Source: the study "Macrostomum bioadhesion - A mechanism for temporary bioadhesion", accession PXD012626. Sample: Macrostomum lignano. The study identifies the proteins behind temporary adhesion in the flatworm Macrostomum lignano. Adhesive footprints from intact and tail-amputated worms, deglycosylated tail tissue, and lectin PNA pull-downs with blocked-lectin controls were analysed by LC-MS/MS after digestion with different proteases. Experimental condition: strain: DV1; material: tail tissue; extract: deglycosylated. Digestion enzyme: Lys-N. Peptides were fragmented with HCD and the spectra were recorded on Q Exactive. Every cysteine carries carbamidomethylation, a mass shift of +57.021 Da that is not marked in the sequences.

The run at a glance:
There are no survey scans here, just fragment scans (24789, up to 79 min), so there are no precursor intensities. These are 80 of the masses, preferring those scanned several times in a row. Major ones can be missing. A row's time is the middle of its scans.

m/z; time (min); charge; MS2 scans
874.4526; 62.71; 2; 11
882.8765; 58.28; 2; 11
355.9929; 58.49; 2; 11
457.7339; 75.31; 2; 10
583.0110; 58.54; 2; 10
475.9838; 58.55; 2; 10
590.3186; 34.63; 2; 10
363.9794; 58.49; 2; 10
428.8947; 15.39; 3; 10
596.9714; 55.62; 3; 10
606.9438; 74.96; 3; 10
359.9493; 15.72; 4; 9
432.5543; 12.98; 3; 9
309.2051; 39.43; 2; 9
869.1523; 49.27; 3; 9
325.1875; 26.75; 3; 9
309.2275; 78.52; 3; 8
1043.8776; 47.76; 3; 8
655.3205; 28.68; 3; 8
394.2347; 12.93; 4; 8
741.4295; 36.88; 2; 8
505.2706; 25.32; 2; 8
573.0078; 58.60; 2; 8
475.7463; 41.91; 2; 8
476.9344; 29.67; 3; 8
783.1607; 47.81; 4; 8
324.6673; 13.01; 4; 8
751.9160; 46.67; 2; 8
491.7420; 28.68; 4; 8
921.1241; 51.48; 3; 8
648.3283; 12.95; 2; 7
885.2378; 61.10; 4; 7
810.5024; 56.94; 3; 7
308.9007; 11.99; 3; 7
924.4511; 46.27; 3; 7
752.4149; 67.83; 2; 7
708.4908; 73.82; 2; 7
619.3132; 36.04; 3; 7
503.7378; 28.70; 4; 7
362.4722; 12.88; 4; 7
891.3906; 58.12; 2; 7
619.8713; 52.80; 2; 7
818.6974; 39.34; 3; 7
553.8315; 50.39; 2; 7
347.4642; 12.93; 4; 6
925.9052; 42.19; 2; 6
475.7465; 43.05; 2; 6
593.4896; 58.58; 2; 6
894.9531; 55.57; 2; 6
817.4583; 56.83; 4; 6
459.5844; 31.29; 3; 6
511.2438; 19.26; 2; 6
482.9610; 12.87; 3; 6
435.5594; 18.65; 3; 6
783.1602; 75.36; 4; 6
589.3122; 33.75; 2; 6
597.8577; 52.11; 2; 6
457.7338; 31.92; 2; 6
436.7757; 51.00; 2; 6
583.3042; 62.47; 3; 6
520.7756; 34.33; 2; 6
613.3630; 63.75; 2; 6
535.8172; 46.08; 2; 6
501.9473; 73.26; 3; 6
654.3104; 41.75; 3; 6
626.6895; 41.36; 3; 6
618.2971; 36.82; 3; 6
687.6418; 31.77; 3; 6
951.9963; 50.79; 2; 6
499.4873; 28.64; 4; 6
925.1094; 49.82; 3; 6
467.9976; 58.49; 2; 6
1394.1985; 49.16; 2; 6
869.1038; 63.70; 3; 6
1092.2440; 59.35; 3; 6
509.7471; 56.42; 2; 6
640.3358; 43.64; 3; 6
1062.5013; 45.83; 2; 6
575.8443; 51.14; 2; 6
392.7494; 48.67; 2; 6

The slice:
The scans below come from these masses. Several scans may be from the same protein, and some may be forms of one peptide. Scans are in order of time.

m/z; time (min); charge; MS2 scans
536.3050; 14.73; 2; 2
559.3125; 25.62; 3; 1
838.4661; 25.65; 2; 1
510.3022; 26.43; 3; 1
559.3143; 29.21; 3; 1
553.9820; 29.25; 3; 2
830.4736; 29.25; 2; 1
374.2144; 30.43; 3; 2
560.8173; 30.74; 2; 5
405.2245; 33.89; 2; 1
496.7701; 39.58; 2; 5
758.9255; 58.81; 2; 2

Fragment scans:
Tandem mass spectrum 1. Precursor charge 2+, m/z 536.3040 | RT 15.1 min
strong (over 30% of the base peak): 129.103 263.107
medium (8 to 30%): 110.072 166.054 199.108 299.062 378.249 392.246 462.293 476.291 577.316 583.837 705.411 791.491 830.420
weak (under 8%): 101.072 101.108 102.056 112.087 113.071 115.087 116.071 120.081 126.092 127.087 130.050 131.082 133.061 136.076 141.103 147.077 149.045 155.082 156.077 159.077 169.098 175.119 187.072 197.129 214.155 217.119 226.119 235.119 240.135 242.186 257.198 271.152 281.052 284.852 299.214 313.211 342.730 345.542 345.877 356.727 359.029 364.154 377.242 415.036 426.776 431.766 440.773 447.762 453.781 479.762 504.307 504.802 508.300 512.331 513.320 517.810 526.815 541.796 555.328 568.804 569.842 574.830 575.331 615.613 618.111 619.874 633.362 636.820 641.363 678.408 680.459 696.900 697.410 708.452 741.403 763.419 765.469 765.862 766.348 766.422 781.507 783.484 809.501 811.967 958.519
Proposed peptide: IKNRPVTPM(+15.99), almost certain
Identified fragments: 101.11 -> imm. K; 102.06 -> y1-CH4SO; 112.09 -> imm. R-NH3; 166.05 -> y1; 199.11 -> y2-CH4SO; 242.19 -> b2; 263.11 -> y2; 364.15 -> y3; 447.76 -> y8-CH4SO²⁺; 453.78 -> b8²⁺; 479.76 -> y8²⁺; 504.31 -> precursor-CH4SO²⁺; 512.33 -> b4; 680.46 -> a6; 708.45 -> b6; 766.42 -> y7-CH4SO; 781.51 -> a7; 791.49 -> b7-H2O; 809.50 -> b7; 830.42 -> y7; 958.52 -> y8

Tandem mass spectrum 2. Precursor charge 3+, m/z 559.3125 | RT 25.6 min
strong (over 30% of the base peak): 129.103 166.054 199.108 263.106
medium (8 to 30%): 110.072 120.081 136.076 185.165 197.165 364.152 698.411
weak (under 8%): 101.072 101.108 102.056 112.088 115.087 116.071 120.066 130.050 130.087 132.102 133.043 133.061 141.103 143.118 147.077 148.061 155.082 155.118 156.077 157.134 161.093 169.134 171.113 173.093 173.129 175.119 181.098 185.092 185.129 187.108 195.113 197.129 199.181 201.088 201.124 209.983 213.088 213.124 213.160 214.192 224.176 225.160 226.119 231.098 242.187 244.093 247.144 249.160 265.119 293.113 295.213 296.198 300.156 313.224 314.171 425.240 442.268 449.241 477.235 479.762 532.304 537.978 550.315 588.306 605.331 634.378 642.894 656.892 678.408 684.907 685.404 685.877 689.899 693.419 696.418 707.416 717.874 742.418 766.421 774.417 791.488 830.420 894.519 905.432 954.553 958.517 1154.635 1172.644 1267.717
Against scan 1, this peptide measures about 604.32 Da heavier. The peaks in common include scan 1's y1, y2, y3, y7, y8 and y8²⁺.
Proposed peptide: KLAEYIKNRPVTPM(+15.99), almost certain
Identified fragments: 101.11 -> a1; 102.06 -> imm. E; 112.09 -> imm. R-NH3; 136.08 -> imm. Y; 166.05 -> y1; 199.11 -> y2-CH4SO; 213.12 -> b4-NH3²⁺; 214.19 -> a2; 224.18 -> b2-H2O; 225.16 -> b2-NH3; 242.19 -> b2; 263.11 -> y2; 295.21 -> b3-H2O; 296.20 -> b3-NH3; 300.16 -> y3-CH4SO; 313.22 -> b3; 314.17 -> internal-LAE; 364.15 -> y3; 425.24 -> b4-NH3; 442.27 -> b4; 477.24 -> internal-LAEY; 479.76 -> y8²⁺; 537.98 -> precursor-CH4SO³⁺; 550.32 -> b9-NH3²⁺; 588.31 -> b5-NH3; 605.33 -> b5; 656.89 -> b11²⁺; 685.88 -> y12-CH4SO²⁺; 698.41 -> b12-H2O²⁺; 707.42 -> b12²⁺; 717.87 -> y12²⁺; 742.42 -> y13-CH4SO²⁺; 766.42 -> y7-CH4SO; 774.42 -> y13²⁺; 830.42 -> y7; 894.52 -> y8-CH4SO; 958.52 -> y8

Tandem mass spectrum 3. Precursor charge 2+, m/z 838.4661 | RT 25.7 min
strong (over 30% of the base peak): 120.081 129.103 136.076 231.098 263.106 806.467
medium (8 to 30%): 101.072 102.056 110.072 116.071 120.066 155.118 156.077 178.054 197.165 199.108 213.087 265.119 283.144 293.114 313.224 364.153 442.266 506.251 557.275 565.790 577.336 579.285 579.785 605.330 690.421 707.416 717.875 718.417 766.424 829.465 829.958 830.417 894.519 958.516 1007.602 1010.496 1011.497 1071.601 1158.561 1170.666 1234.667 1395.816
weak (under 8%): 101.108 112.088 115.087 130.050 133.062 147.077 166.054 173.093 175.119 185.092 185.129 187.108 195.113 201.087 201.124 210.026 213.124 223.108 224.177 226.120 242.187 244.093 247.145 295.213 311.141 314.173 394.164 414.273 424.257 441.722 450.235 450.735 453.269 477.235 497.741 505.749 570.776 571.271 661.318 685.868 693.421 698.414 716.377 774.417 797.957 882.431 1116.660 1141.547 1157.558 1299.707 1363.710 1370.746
The same neutral mass as scan 2, at another charge and at about the same time. Shared peaks include that scan's b12²⁺, y1, y2, y3, y7, y8, y12²⁺ and y13²⁺.
Proposed peptide: KLAEYIKNRPVTPM(+15.99), almost certain
Identified fragments: 101.11 -> a1; 102.06 -> imm. E; 112.09 -> imm. R-NH3; 136.08 -> imm. Y; 166.05 -> y1; 199.11 -> y2-CH4SO; 224.18 -> b2-H2O; 242.19 -> b2; 263.11 -> y2; 295.21 -> b3-H2O; 313.22 -> b3; 314.17 -> internal-LAE; 364.15 -> y3; 414.27 -> a4; 424.26 -> b4-H2O; 442.27 -> b4; 477.24 -> internal-LAEY; 577.34 -> a5; 605.33 -> b5; 690.42 -> a6; 698.41 -> b12-H2O²⁺; 707.42 -> b12²⁺; 716.38 -> y6; 717.88 -> y12²⁺; 718.42 -> b6; 766.42 -> y7-CH4SO; 774.42 -> y13²⁺; 806.47 -> precursor-CH4SO²⁺; 829.47 -> precursor-H2O²⁺; 829.96 -> precursor-NH3²⁺; 830.42 -> y7; 894.52 -> y8-CH4SO; 958.52 -> y8; 1007.60 -> y9-CH4SO; 1071.60 -> y9; 1116.66 -> b9; 1170.67 -> y10-CH4SO; 1234.67 -> y10; 1299.71 -> y11-CH4SO; 1363.71 -> y11; 1370.75 -> y12-CH4SO; 1395.82 -> b12-H2O

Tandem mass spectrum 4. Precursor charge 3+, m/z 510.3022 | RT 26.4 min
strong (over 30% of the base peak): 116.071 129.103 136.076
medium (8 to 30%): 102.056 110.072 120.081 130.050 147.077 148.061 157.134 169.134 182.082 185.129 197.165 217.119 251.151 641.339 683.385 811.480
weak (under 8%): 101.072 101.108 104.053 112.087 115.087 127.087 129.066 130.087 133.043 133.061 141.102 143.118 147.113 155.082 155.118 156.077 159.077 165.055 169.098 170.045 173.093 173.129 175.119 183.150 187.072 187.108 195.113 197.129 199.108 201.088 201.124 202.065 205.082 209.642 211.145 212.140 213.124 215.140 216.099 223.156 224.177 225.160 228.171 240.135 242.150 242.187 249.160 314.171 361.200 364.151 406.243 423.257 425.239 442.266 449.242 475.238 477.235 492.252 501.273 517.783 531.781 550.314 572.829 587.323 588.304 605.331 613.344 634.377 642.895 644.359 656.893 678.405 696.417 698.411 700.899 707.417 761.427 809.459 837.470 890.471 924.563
Against scan 2, the neutral mass is about 147.03 Da lighter. Recurring here: scan 2's b2, b4, b5, b11²⁺ and b12²⁺. Moved by the same mass, divided by the ion's charge: that scan's y2 to 116.07 (y1 here), y3 to 217.12 (y2 here), y7 to 683.39 (y6 here), y8 to 811.48 (y7 here), y8²⁺ to 406.24 (y7²⁺ here).
Proposed peptide: KLAEYIKNRPVTP, almost certain
Identified fragments: 101.11 -> a1; 102.06 -> imm. E; 112.09 -> imm. R-NH3; 116.07 -> y1; 136.08 -> imm. Y; 199.11 -> y2-H2O; 213.12 -> b4-NH3²⁺; 217.12 -> y2; 224.18 -> b2-H2O; 225.16 -> b2-NH3; 242.19 -> b2; 314.17 -> internal-LAE; 364.15 -> internal-AEY; 406.24 -> y7²⁺; 425.24 -> b4-NH3; 442.27 -> b4; 477.24 -> internal-LAEY; 550.31 -> b9-NH3²⁺; 587.32 -> b5-H2O; 588.30 -> b5-NH3; 605.33 -> b5; 644.36 -> y11²⁺; 656.89 -> b11²⁺; 683.39 -> y6; 698.41 -> b12-H2O²⁺; 700.90 -> y12²⁺; 707.42 -> b12²⁺; 811.48 -> y7; 924.56 -> y8

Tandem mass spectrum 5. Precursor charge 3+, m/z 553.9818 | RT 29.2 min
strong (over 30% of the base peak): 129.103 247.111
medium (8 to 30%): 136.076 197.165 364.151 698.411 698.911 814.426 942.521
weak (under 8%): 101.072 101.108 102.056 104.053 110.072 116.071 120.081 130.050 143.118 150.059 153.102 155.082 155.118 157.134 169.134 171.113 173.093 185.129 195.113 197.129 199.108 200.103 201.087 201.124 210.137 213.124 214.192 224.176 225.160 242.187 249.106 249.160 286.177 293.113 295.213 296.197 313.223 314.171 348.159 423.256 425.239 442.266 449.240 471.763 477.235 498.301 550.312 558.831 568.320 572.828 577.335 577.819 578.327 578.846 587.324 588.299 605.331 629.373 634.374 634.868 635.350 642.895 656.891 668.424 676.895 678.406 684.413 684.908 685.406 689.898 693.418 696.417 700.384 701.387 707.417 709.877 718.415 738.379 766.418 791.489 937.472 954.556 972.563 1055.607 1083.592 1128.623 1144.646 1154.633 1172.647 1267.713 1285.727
Compared with scan 2, the neutral mass is about 15.99 Da lighter. Recurring here: scan 2's b2, b3, b4, b5, b11²⁺ and b12²⁺. Moved by the same mass: scan 2's y1 to 150.06, y2 to 247.11, y3 to 348.16, y7 to 814.43, y8 to 942.52.
Proposed peptide: KLAEYIKNRPVTPM, almost certain
Identified fragments: 101.11 -> a1; 102.06 -> imm. E; 104.05 -> imm. M; 136.08 -> imm. Y; 150.06 -> y1; 157.13 -> internal-LA-CO; 169.13 -> internal-PV-CO; 171.11 -> internal-TP-CO; 173.09 -> internal-AE-CO; 185.13 -> internal-LA; 197.13 -> internal-PV; 199.11 -> internal-TP; 201.09 -> internal-AE; 201.12 -> internal-VT; 213.12 -> b4-NH3²⁺; 214.19 -> a2; 224.18 -> b2-H2O; 225.16 -> b2-NH3; 242.19 -> b2; 247.11 -> y2; 293.11 -> internal-EY; 295.21 -> b3-H2O; 296.20 -> b3-NH3; 313.22 -> b3; 314.17 -> internal-LAE; 348.16 -> y3; 364.15 -> internal-AEY; 425.24 -> b4-NH3; 442.27 -> b4; 471.76 -> y8²⁺; 477.24 -> internal-LAEY; 550.31 -> b9-NH3²⁺; 558.83 -> b9²⁺; 577.34 -> a5; 587.32 -> b5-H2O; 588.30 -> b5-NH3; 605.33 -> b5; 656.89 -> b11²⁺; 698.41 -> b12-H2O²⁺; 698.91 -> b12-H2O²⁺ isotope; 700.38 -> y6; 701.39 -> b6-NH3; 707.42 -> b12²⁺; 709.88 -> y12²⁺; 718.42 -> b6; 766.42 -> y13²⁺; 814.43 -> y7; 942.52 -> y8; 1055.61 -> y9

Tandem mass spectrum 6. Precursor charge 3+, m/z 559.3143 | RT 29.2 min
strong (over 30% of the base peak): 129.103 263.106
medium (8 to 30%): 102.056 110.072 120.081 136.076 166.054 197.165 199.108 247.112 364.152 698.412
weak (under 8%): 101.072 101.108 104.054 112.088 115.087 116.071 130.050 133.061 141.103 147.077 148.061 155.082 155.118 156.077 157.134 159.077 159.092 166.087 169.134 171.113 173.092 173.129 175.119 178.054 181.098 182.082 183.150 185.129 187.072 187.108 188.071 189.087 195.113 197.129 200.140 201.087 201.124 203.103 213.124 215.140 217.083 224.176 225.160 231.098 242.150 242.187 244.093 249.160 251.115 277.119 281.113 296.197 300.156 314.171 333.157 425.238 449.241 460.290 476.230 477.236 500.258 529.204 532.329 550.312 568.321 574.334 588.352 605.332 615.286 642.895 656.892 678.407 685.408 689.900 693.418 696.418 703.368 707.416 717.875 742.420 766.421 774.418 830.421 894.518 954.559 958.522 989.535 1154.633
Same neutral mass as scan 3, at another charge, but 4 min later. The peaks in common include that scan's b12²⁺, y1, y2, y3, y7, y8, y12²⁺ and y13²⁺.
Proposed peptide: KLAEYIKNRPVTPM(+15.99), almost certain
Identified fragments: 101.11 -> a1; 102.06 -> imm. E; 104.05 -> imm. M; 112.09 -> imm. R-NH3; 136.08 -> imm. Y; 166.05 -> y1; 199.11 -> y2-CH4SO; 213.12 -> b4-NH3²⁺; 224.18 -> b2-H2O; 225.16 -> b2-NH3; 242.19 -> b2; 263.11 -> y2; 296.20 -> b3-NH3; 300.16 -> y3-CH4SO; 314.17 -> internal-LAE; 364.15 -> y3; 425.24 -> b4-NH3; 477.24 -> internal-LAEY; 550.31 -> b9-NH3²⁺; 605.33 -> b5; 656.89 -> b11²⁺; 698.41 -> b12-H2O²⁺; 707.42 -> b12²⁺; 717.88 -> y12²⁺; 742.42 -> y13-CH4SO²⁺; 766.42 -> y7-CH4SO; 774.42 -> y13²⁺; 830.42 -> y7; 894.52 -> y8-CH4SO; 958.52 -> y8

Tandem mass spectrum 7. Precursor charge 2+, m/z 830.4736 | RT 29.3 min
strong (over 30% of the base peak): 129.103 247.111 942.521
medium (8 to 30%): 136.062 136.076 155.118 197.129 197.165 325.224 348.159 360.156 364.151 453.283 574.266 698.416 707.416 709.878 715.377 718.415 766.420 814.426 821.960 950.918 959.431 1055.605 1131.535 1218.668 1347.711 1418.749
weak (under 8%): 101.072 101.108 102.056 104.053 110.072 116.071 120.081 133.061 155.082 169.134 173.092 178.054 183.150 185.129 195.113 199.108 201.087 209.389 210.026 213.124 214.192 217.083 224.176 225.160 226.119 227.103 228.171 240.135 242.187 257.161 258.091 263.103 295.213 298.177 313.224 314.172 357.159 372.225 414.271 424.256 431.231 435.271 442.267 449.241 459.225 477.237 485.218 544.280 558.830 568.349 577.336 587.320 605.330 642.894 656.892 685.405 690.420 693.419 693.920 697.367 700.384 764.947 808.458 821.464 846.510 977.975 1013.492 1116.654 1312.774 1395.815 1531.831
Same neutral mass as scan 5, in a different charge state and at about the same time. The peaks in common include scan 5's y2, y3, y6, y7, y8, y9, y12²⁺ and y13²⁺.
Proposed peptide: KLAEYIKNRPVTPM, highly likely
Identified fragments: 101.11 -> a1; 102.06 -> imm. E; 104.05 -> imm. M; 136.08 -> imm. Y; 169.13 -> internal-PV-CO; 173.09 -> internal-AE-CO; 185.13 -> internal-LA; 197.13 -> internal-PV; 199.11 -> internal-TP; 201.09 -> internal-AE; 214.19 -> a2; 224.18 -> b2-H2O; 225.16 -> b2-NH3; 242.19 -> b2; 247.11 -> y2; 295.21 -> b3-H2O; 298.18 -> internal-PVT; 313.22 -> b3; 314.17 -> internal-LAE; 348.16 -> y3; 364.15 -> internal-AEY; 414.27 -> a4; 424.26 -> b4-H2O; 442.27 -> b4; 477.24 -> internal-LAEY; 544.28 -> y5; 558.83 -> b9²⁺; 577.34 -> a5; 587.32 -> b5-H2O; 605.33 -> b5; 656.89 -> b11²⁺; 690.42 -> a6; 698.42 -> b12-H2O²⁺; 700.38 -> y6; 707.42 -> b12²⁺; 709.88 -> y12²⁺; 718.42 -> b6; 766.42 -> y13²⁺; 814.43 -> y7; 821.46 -> precursor-H2O²⁺; 821.96 -> precursor-NH3²⁺; 846.51 -> b7; 942.52 -> y8; 1055.61 -> y9; 1116.65 -> b9; 1218.67 -> y10; 1312.77 -> b11; 1347.71 -> y11; 1395.82 -> b12-H2O; 1418.75 -> y12; 1531.83 -> y13

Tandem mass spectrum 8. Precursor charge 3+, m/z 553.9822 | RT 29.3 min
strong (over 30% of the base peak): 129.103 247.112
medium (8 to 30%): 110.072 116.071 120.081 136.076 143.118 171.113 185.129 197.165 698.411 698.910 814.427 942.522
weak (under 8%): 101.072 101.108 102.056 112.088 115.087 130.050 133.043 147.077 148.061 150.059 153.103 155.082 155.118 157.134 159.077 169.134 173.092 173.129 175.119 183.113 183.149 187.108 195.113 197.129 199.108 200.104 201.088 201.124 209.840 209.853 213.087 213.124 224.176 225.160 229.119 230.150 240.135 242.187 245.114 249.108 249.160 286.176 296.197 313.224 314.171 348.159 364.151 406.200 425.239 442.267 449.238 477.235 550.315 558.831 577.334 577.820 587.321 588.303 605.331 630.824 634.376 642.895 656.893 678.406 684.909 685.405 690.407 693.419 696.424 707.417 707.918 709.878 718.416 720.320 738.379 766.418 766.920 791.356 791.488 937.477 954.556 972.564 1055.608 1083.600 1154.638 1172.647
The same precursor as scan 5 and at about the same time. Shared peaks include that scan's y1, y2, y3, y7, y8, y9, y12²⁺ and y13²⁺.
Proposed peptide: KLAEYIKNRPVTPM, almost certain
Identified fragments: 101.11 -> a1; 102.06 -> imm. E; 112.09 -> imm. R-NH3; 136.08 -> imm. Y; 150.06 -> y1; 213.12 -> b4-NH3²⁺; 224.18 -> b2-H2O; 225.16 -> b2-NH3; 242.19 -> b2; 247.11 -> y2; 296.20 -> b3-NH3; 313.22 -> b3; 314.17 -> internal-LAE; 348.16 -> y3; 364.15 -> internal-AEY; 406.20 -> internal-EYI; 425.24 -> b4-NH3; 442.27 -> b4; 477.24 -> internal-LAEY; 550.32 -> b9-NH3²⁺; 558.83 -> b9²⁺; 577.33 -> a5; 587.32 -> b5-H2O; 588.30 -> b5-NH3; 605.33 -> b5; 656.89 -> b11²⁺; 698.41 -> b12-H2O²⁺; 698.91 -> b12-H2O²⁺ isotope; 707.42 -> b12²⁺; 707.92 -> b12²⁺ isotope; 709.88 -> y12²⁺; 718.42 -> b6; 766.42 -> y13²⁺; 766.92 -> y13²⁺ isotope; 814.43 -> y7; 942.52 -> y8; 1055.61 -> y9

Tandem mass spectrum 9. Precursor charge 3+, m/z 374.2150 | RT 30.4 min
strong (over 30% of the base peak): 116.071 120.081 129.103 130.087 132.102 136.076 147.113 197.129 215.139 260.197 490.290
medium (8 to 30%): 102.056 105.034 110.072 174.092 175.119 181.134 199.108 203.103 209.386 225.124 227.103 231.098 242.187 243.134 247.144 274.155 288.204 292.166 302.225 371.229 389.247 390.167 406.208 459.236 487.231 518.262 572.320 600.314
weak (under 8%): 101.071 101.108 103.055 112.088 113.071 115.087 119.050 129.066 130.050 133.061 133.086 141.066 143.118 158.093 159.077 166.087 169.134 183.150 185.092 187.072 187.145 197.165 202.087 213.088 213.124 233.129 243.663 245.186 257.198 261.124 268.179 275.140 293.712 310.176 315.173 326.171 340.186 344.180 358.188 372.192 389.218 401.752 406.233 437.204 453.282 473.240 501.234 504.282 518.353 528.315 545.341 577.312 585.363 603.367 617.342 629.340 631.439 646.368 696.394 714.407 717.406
Proposed peptide: KYPELTELK, almost certain
Identified fragments: 101.11 -> a1; 102.06 -> imm. E; 129.10 -> y1-H2O; 130.09 -> y1-NH3; 136.08 -> imm. Y; 147.11 -> y1; 242.19 -> y2-H2O; 260.20 -> y2; 274.16 -> b2-H2O; 275.14 -> b2-NH3; 292.17 -> b2; 326.17 -> internal-ELT-H2O; 340.19 -> internal-PEL; 344.18 -> internal-ELT; 358.19 -> b6-NH3²⁺; 371.23 -> y3-H2O; 372.19 -> b3-NH3; 389.22 -> b3; 390.17 -> internal-YPE; 406.23 -> y7-H2O²⁺; 490.29 -> y4; 501.23 -> b4-NH3; 518.26 -> b4; 585.36 -> y5-H2O; 603.37 -> y5; 714.41 -> y6-H2O

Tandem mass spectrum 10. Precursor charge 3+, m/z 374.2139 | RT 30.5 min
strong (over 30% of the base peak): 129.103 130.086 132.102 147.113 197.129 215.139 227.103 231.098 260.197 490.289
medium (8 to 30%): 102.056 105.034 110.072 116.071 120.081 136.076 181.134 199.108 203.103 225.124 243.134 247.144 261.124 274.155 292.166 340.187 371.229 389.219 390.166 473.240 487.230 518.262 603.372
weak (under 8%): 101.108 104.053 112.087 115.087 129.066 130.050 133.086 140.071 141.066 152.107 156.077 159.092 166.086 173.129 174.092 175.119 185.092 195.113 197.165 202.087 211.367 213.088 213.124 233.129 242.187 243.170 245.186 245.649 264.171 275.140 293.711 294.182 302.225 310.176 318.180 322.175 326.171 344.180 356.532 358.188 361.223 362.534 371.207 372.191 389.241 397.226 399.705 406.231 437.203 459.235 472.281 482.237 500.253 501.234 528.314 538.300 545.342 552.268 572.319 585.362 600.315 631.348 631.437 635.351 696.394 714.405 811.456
The same precursor as scan 9 and at about the same time. Shared peaks include that scan's b2, b3, b4, y1, y2, y4 and y5.
Proposed peptide: KYPELTELK, almost certain
Identified fragments: 101.11 -> a1; 102.06 -> imm. E; 129.10 -> y1-H2O; 130.09 -> y1-NH3; 136.08 -> imm. Y; 147.11 -> y1; 195.11 -> b3²⁺; 242.19 -> y2-H2O; 243.17 -> y2-NH3; 245.65 -> y4²⁺; 260.20 -> y2; 264.17 -> a2; 274.16 -> b2-H2O; 275.14 -> b2-NH3; 292.17 -> b2; 322.18 -> internal-PEL-H2O; 326.17 -> internal-ELT-H2O; 340.19 -> internal-PEL; 344.18 -> internal-ELT; 358.19 -> b6-NH3²⁺; 361.22 -> a3; 371.21 -> b3-H2O; 371.23 -> y3-H2O; 372.19 -> b3-NH3; 389.22 -> b3; 389.24 -> y3; 390.17 -> internal-YPE; 406.23 -> y7-H2O²⁺; 472.28 -> y4-H2O; 490.29 -> y4; 500.25 -> b4-H2O; 501.23 -> b4-NH3; 518.26 -> b4; 585.36 -> y5-H2O; 603.37 -> y5; 631.35 -> b5; 714.41 -> y6-H2O; 811.46 -> y7-H2O

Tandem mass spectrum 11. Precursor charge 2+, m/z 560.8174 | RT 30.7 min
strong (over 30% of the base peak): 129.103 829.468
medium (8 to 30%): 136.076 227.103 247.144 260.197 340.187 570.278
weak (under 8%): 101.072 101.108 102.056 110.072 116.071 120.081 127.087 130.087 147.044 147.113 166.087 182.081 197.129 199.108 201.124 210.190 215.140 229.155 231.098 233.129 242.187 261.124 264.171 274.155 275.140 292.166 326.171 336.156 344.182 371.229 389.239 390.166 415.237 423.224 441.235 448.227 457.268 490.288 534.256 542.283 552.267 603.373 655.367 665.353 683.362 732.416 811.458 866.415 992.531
Same neutral mass as scan 10, at another charge and at about the same time. Shared peaks include that scan's b2, y1, y2, y3, y4 and y5.
Proposed peptide: KYPELTELK, almost certain
Identified fragments: 101.11 -> a1; 102.06 -> imm. E; 129.10 -> y1-H2O; 130.09 -> y1-NH3; 136.08 -> imm. Y; 147.11 -> y1; 242.19 -> y2-H2O; 260.20 -> y2; 264.17 -> a2; 274.16 -> b2-H2O; 275.14 -> b2-NH3; 292.17 -> b2; 326.17 -> internal-ELT-H2O; 340.19 -> internal-PEL; 344.18 -> internal-ELT; 371.23 -> y3-H2O; 389.24 -> y3; 390.17 -> internal-YPE; 415.24 -> y7²⁺; 441.24 -> internal-PELT; 457.27 -> internal-LTEL; 490.29 -> y4; 570.28 -> internal-PELTE; 603.37 -> y5; 683.36 -> internal-PELTEL; 732.42 -> y6; 811.46 -> y7-H2O; 829.47 -> y7; 992.53 -> y8

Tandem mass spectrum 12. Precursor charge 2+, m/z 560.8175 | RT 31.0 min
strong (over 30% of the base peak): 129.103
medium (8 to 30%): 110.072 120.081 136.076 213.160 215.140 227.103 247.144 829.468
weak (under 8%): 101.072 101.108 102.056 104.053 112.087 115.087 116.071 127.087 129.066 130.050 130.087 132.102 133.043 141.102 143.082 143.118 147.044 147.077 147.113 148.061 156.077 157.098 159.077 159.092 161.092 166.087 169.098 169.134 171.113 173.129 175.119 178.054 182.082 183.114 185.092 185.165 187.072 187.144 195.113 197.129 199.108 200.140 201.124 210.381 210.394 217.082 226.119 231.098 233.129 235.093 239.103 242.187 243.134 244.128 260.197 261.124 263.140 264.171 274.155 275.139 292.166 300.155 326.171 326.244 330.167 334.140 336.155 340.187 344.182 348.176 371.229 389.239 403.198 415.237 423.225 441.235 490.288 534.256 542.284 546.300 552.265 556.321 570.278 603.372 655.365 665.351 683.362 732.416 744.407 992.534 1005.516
Same precursor as scan 11 and at about the same time. Recurring here: scan 11's y2, y3, y4, y5, y6, y7, y7²⁺ and y8.
Proposed peptide: KYPELTELK, almost certain
Identified fragments: 101.11 -> a1; 102.06 -> imm. E; 129.10 -> y1-H2O; 130.09 -> y1-NH3; 136.08 -> imm. Y; 147.11 -> y1; 242.19 -> y2-H2O; 260.20 -> y2; 264.17 -> a2; 274.16 -> b2-H2O; 275.14 -> b2-NH3; 292.17 -> b2; 326.17 -> internal-ELT-H2O; 340.19 -> internal-PEL; 344.18 -> internal-ELT; 371.23 -> y3-H2O; 389.24 -> y3; 415.24 -> y7²⁺; 441.24 -> internal-PELT; 490.29 -> y4; 570.28 -> internal-PELTE; 603.37 -> y5; 683.36 -> internal-PELTEL; 732.42 -> y6; 829.47 -> y7; 992.53 -> y8

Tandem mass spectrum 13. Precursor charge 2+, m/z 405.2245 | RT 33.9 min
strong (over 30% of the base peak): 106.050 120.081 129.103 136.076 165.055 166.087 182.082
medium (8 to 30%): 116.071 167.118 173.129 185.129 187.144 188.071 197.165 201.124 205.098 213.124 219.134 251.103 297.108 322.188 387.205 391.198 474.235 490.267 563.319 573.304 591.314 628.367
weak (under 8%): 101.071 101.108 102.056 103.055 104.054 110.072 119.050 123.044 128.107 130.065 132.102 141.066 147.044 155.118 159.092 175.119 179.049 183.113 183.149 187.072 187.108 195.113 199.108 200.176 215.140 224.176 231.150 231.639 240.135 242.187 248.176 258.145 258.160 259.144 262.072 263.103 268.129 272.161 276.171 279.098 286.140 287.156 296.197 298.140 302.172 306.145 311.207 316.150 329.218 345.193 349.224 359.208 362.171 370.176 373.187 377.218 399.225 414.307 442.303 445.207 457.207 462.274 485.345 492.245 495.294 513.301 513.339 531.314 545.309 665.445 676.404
Proposed peptide: none found

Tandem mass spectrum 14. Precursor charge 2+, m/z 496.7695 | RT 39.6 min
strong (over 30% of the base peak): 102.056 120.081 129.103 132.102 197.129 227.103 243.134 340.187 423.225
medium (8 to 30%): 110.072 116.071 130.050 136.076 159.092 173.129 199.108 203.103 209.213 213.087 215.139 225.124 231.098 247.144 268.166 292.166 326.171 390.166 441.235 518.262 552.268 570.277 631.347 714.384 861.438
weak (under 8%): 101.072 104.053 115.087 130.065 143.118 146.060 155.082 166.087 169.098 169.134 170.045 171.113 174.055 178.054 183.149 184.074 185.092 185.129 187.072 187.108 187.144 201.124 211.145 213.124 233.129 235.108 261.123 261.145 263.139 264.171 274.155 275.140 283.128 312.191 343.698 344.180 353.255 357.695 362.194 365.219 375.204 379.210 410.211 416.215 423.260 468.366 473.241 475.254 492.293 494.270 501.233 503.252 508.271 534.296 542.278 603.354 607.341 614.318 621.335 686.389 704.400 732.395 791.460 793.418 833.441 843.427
Relative to scan 10, the neutral mass is about 128.10 Da lighter. Shared peaks include that scan's b2, b4 and b5. Moved by the same mass: that scan's y2 to 132.10 (y1 here), y3 to 261.15 (y2 here), y4 to 362.19 (y3 here).
Proposed peptide: KYPELTEL, almost certain
Identified fragments: 102.06 -> imm. E; 132.10 -> y1; 136.08 -> imm. Y; 243.13 -> y2-H2O; 261.15 -> y2; 264.17 -> a2; 274.16 -> b2-H2O; 275.14 -> b2-NH3; 292.17 -> b2; 340.19 -> internal-PEL; 344.18 -> y3-H2O; 357.70 -> b6-H2O²⁺; 362.19 -> y3; 390.17 -> internal-YPE; 441.24 -> internal-PELT; 501.23 -> b4-NH3; 503.25 -> internal-YPEL; 518.26 -> b4; 570.28 -> internal-PELTE; 603.35 -> a5; 614.32 -> b5-NH3; 631.35 -> b5; 704.40 -> a6; 714.38 -> b6-H2O; 732.40 -> b6; 833.44 -> a7; 843.43 -> b7-H2O; 861.44 -> b7

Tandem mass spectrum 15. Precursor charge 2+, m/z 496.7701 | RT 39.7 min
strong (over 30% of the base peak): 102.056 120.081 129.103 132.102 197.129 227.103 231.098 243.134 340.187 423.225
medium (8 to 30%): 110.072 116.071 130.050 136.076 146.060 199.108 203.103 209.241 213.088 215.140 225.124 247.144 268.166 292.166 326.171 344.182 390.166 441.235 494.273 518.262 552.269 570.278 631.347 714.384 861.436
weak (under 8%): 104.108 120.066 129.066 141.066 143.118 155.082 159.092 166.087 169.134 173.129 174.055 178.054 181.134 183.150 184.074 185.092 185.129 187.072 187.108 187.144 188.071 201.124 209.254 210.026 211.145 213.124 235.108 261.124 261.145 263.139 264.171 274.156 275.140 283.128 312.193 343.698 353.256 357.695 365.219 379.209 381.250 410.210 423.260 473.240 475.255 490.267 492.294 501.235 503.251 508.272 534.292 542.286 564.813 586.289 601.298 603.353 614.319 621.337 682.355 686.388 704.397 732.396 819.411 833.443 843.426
The same precursor as scan 14 and at about the same time. The peaks in common include that scan's b2, b4, b5, b6, b7, y1 and y2.
Proposed peptide: KYPELTEL, almost certain
Identified fragments: 102.06 -> imm. E; 132.10 -> y1; 136.08 -> imm. Y; 243.13 -> y2-H2O; 261.15 -> y2; 264.17 -> a2; 274.16 -> b2-H2O; 275.14 -> b2-NH3; 292.17 -> b2; 340.19 -> internal-PEL; 344.18 -> y3-H2O; 357.70 -> b6-H2O²⁺; 390.17 -> internal-YPE; 441.24 -> internal-PELT; 490.27 -> a4; 501.24 -> b4-NH3; 503.25 -> internal-YPEL; 518.26 -> b4; 570.28 -> internal-PELTE; 603.35 -> a5; 614.32 -> b5-NH3; 631.35 -> b5; 704.40 -> a6; 714.38 -> b6-H2O; 732.40 -> b6; 833.44 -> a7; 843.43 -> b7-H2O; 861.44 -> b7

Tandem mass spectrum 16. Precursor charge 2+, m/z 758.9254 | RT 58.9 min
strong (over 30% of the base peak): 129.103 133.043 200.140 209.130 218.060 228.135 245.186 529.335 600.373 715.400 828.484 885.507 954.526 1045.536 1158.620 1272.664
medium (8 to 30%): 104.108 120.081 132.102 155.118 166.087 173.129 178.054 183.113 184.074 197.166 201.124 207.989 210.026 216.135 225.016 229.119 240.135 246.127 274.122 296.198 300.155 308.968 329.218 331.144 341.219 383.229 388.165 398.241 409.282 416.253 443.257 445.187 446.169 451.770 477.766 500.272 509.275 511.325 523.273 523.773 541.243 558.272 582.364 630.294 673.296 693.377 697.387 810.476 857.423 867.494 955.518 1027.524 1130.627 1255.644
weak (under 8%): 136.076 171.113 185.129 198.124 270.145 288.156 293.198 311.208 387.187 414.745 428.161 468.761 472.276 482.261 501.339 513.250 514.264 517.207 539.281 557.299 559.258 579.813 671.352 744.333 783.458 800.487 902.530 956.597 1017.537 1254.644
Proposed peptide: KSLSLADLGCLNIL, almost certain
Identified fragments: 132.10 -> y1; 133.04 -> imm. C(cam); 198.12 -> b2-H2O; 216.14 -> b2; 245.19 -> y2; 270.15 -> internal-SLS-H2O; 288.16 -> internal-SLS; 300.16 -> internal-LAD; 311.21 -> b3-H2O; 329.22 -> b3; 331.14 -> internal-LGC; 341.22 -> y3-H2O; 387.19 -> internal-SLAD; 388.17 -> internal-CLN; 398.24 -> b4-H2O; 414.75 -> b8²⁺; 416.25 -> b4; 443.26 -> b9²⁺; 445.19 -> internal-GCLN; 446.17 -> internal-DLGC; 501.34 -> a5; 511.33 -> b5-H2O; 514.26 -> b10-H2O²⁺; 523.27 -> b10²⁺; 523.77 -> b10²⁺ isotope; 529.34 -> b5; 579.81 -> b11²⁺; 582.36 -> b6-H2O; 600.37 -> b6; 693.38 -> b13²⁺; 697.39 -> b7-H2O; 715.40 -> b7; 800.49 -> a8; 810.48 -> b8-H2O; 828.48 -> b8; 867.49 -> b9-H2O; 885.51 -> b9; 1017.54 -> a10; 1027.52 -> b10-H2O; 1045.54 -> b10; 1130.63 -> a11; 1158.62 -> b11; 1254.64 -> b12-H2O; 1255.64 -> b12-NH3; 1272.66 -> b12

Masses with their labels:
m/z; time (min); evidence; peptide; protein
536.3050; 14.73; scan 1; IKNRPVTPM(+15.99); Glutathione transferase (A0A267GZD7)
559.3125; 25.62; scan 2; KLAEYIKNRPVTPM(+15.99); Glutathione transferase (A0A267GZD7)
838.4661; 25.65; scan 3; KLAEYIKNRPVTPM(+15.99); Glutathione transferase (A0A267GZD7)
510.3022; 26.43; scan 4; KLAEYIKNRPVTP; Glutathione transferase (A0A267GZD7)
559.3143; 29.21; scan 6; KLAEYIKNRPVTPM(+15.99); Glutathione transferase (A0A267GZD7)
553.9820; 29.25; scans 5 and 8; KLAEYIKNRPVTPM; Glutathione transferase (A0A267GZD7)
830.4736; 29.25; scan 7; KLAEYIKNRPVTPM; Glutathione transferase (A0A267GZD7)
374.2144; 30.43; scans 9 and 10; KYPELTELK; Glutathione transferase (A0A267GZD7)
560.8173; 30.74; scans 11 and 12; KYPELTELK; Glutathione transferase (A0A267GZD7)
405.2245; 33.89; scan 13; unknown; -
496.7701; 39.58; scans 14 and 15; KYPELTEL; Glutathione transferase (A0A267GZD7)
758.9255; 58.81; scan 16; KSLSLADLGCLNIL; Glutathione transferase (A0A267GZD7)

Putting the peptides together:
- Scans 1, 2, 3, 4, 5, 6, 7, 8, 9, 10, 11, 12, 14, 15 and 16: 6 peptides of Glutathione transferase (BOX15_Mlig021791g1, A0A267GZD7). These scans cover residues 152-165, 177-185 and 194-207 of its 207 residues.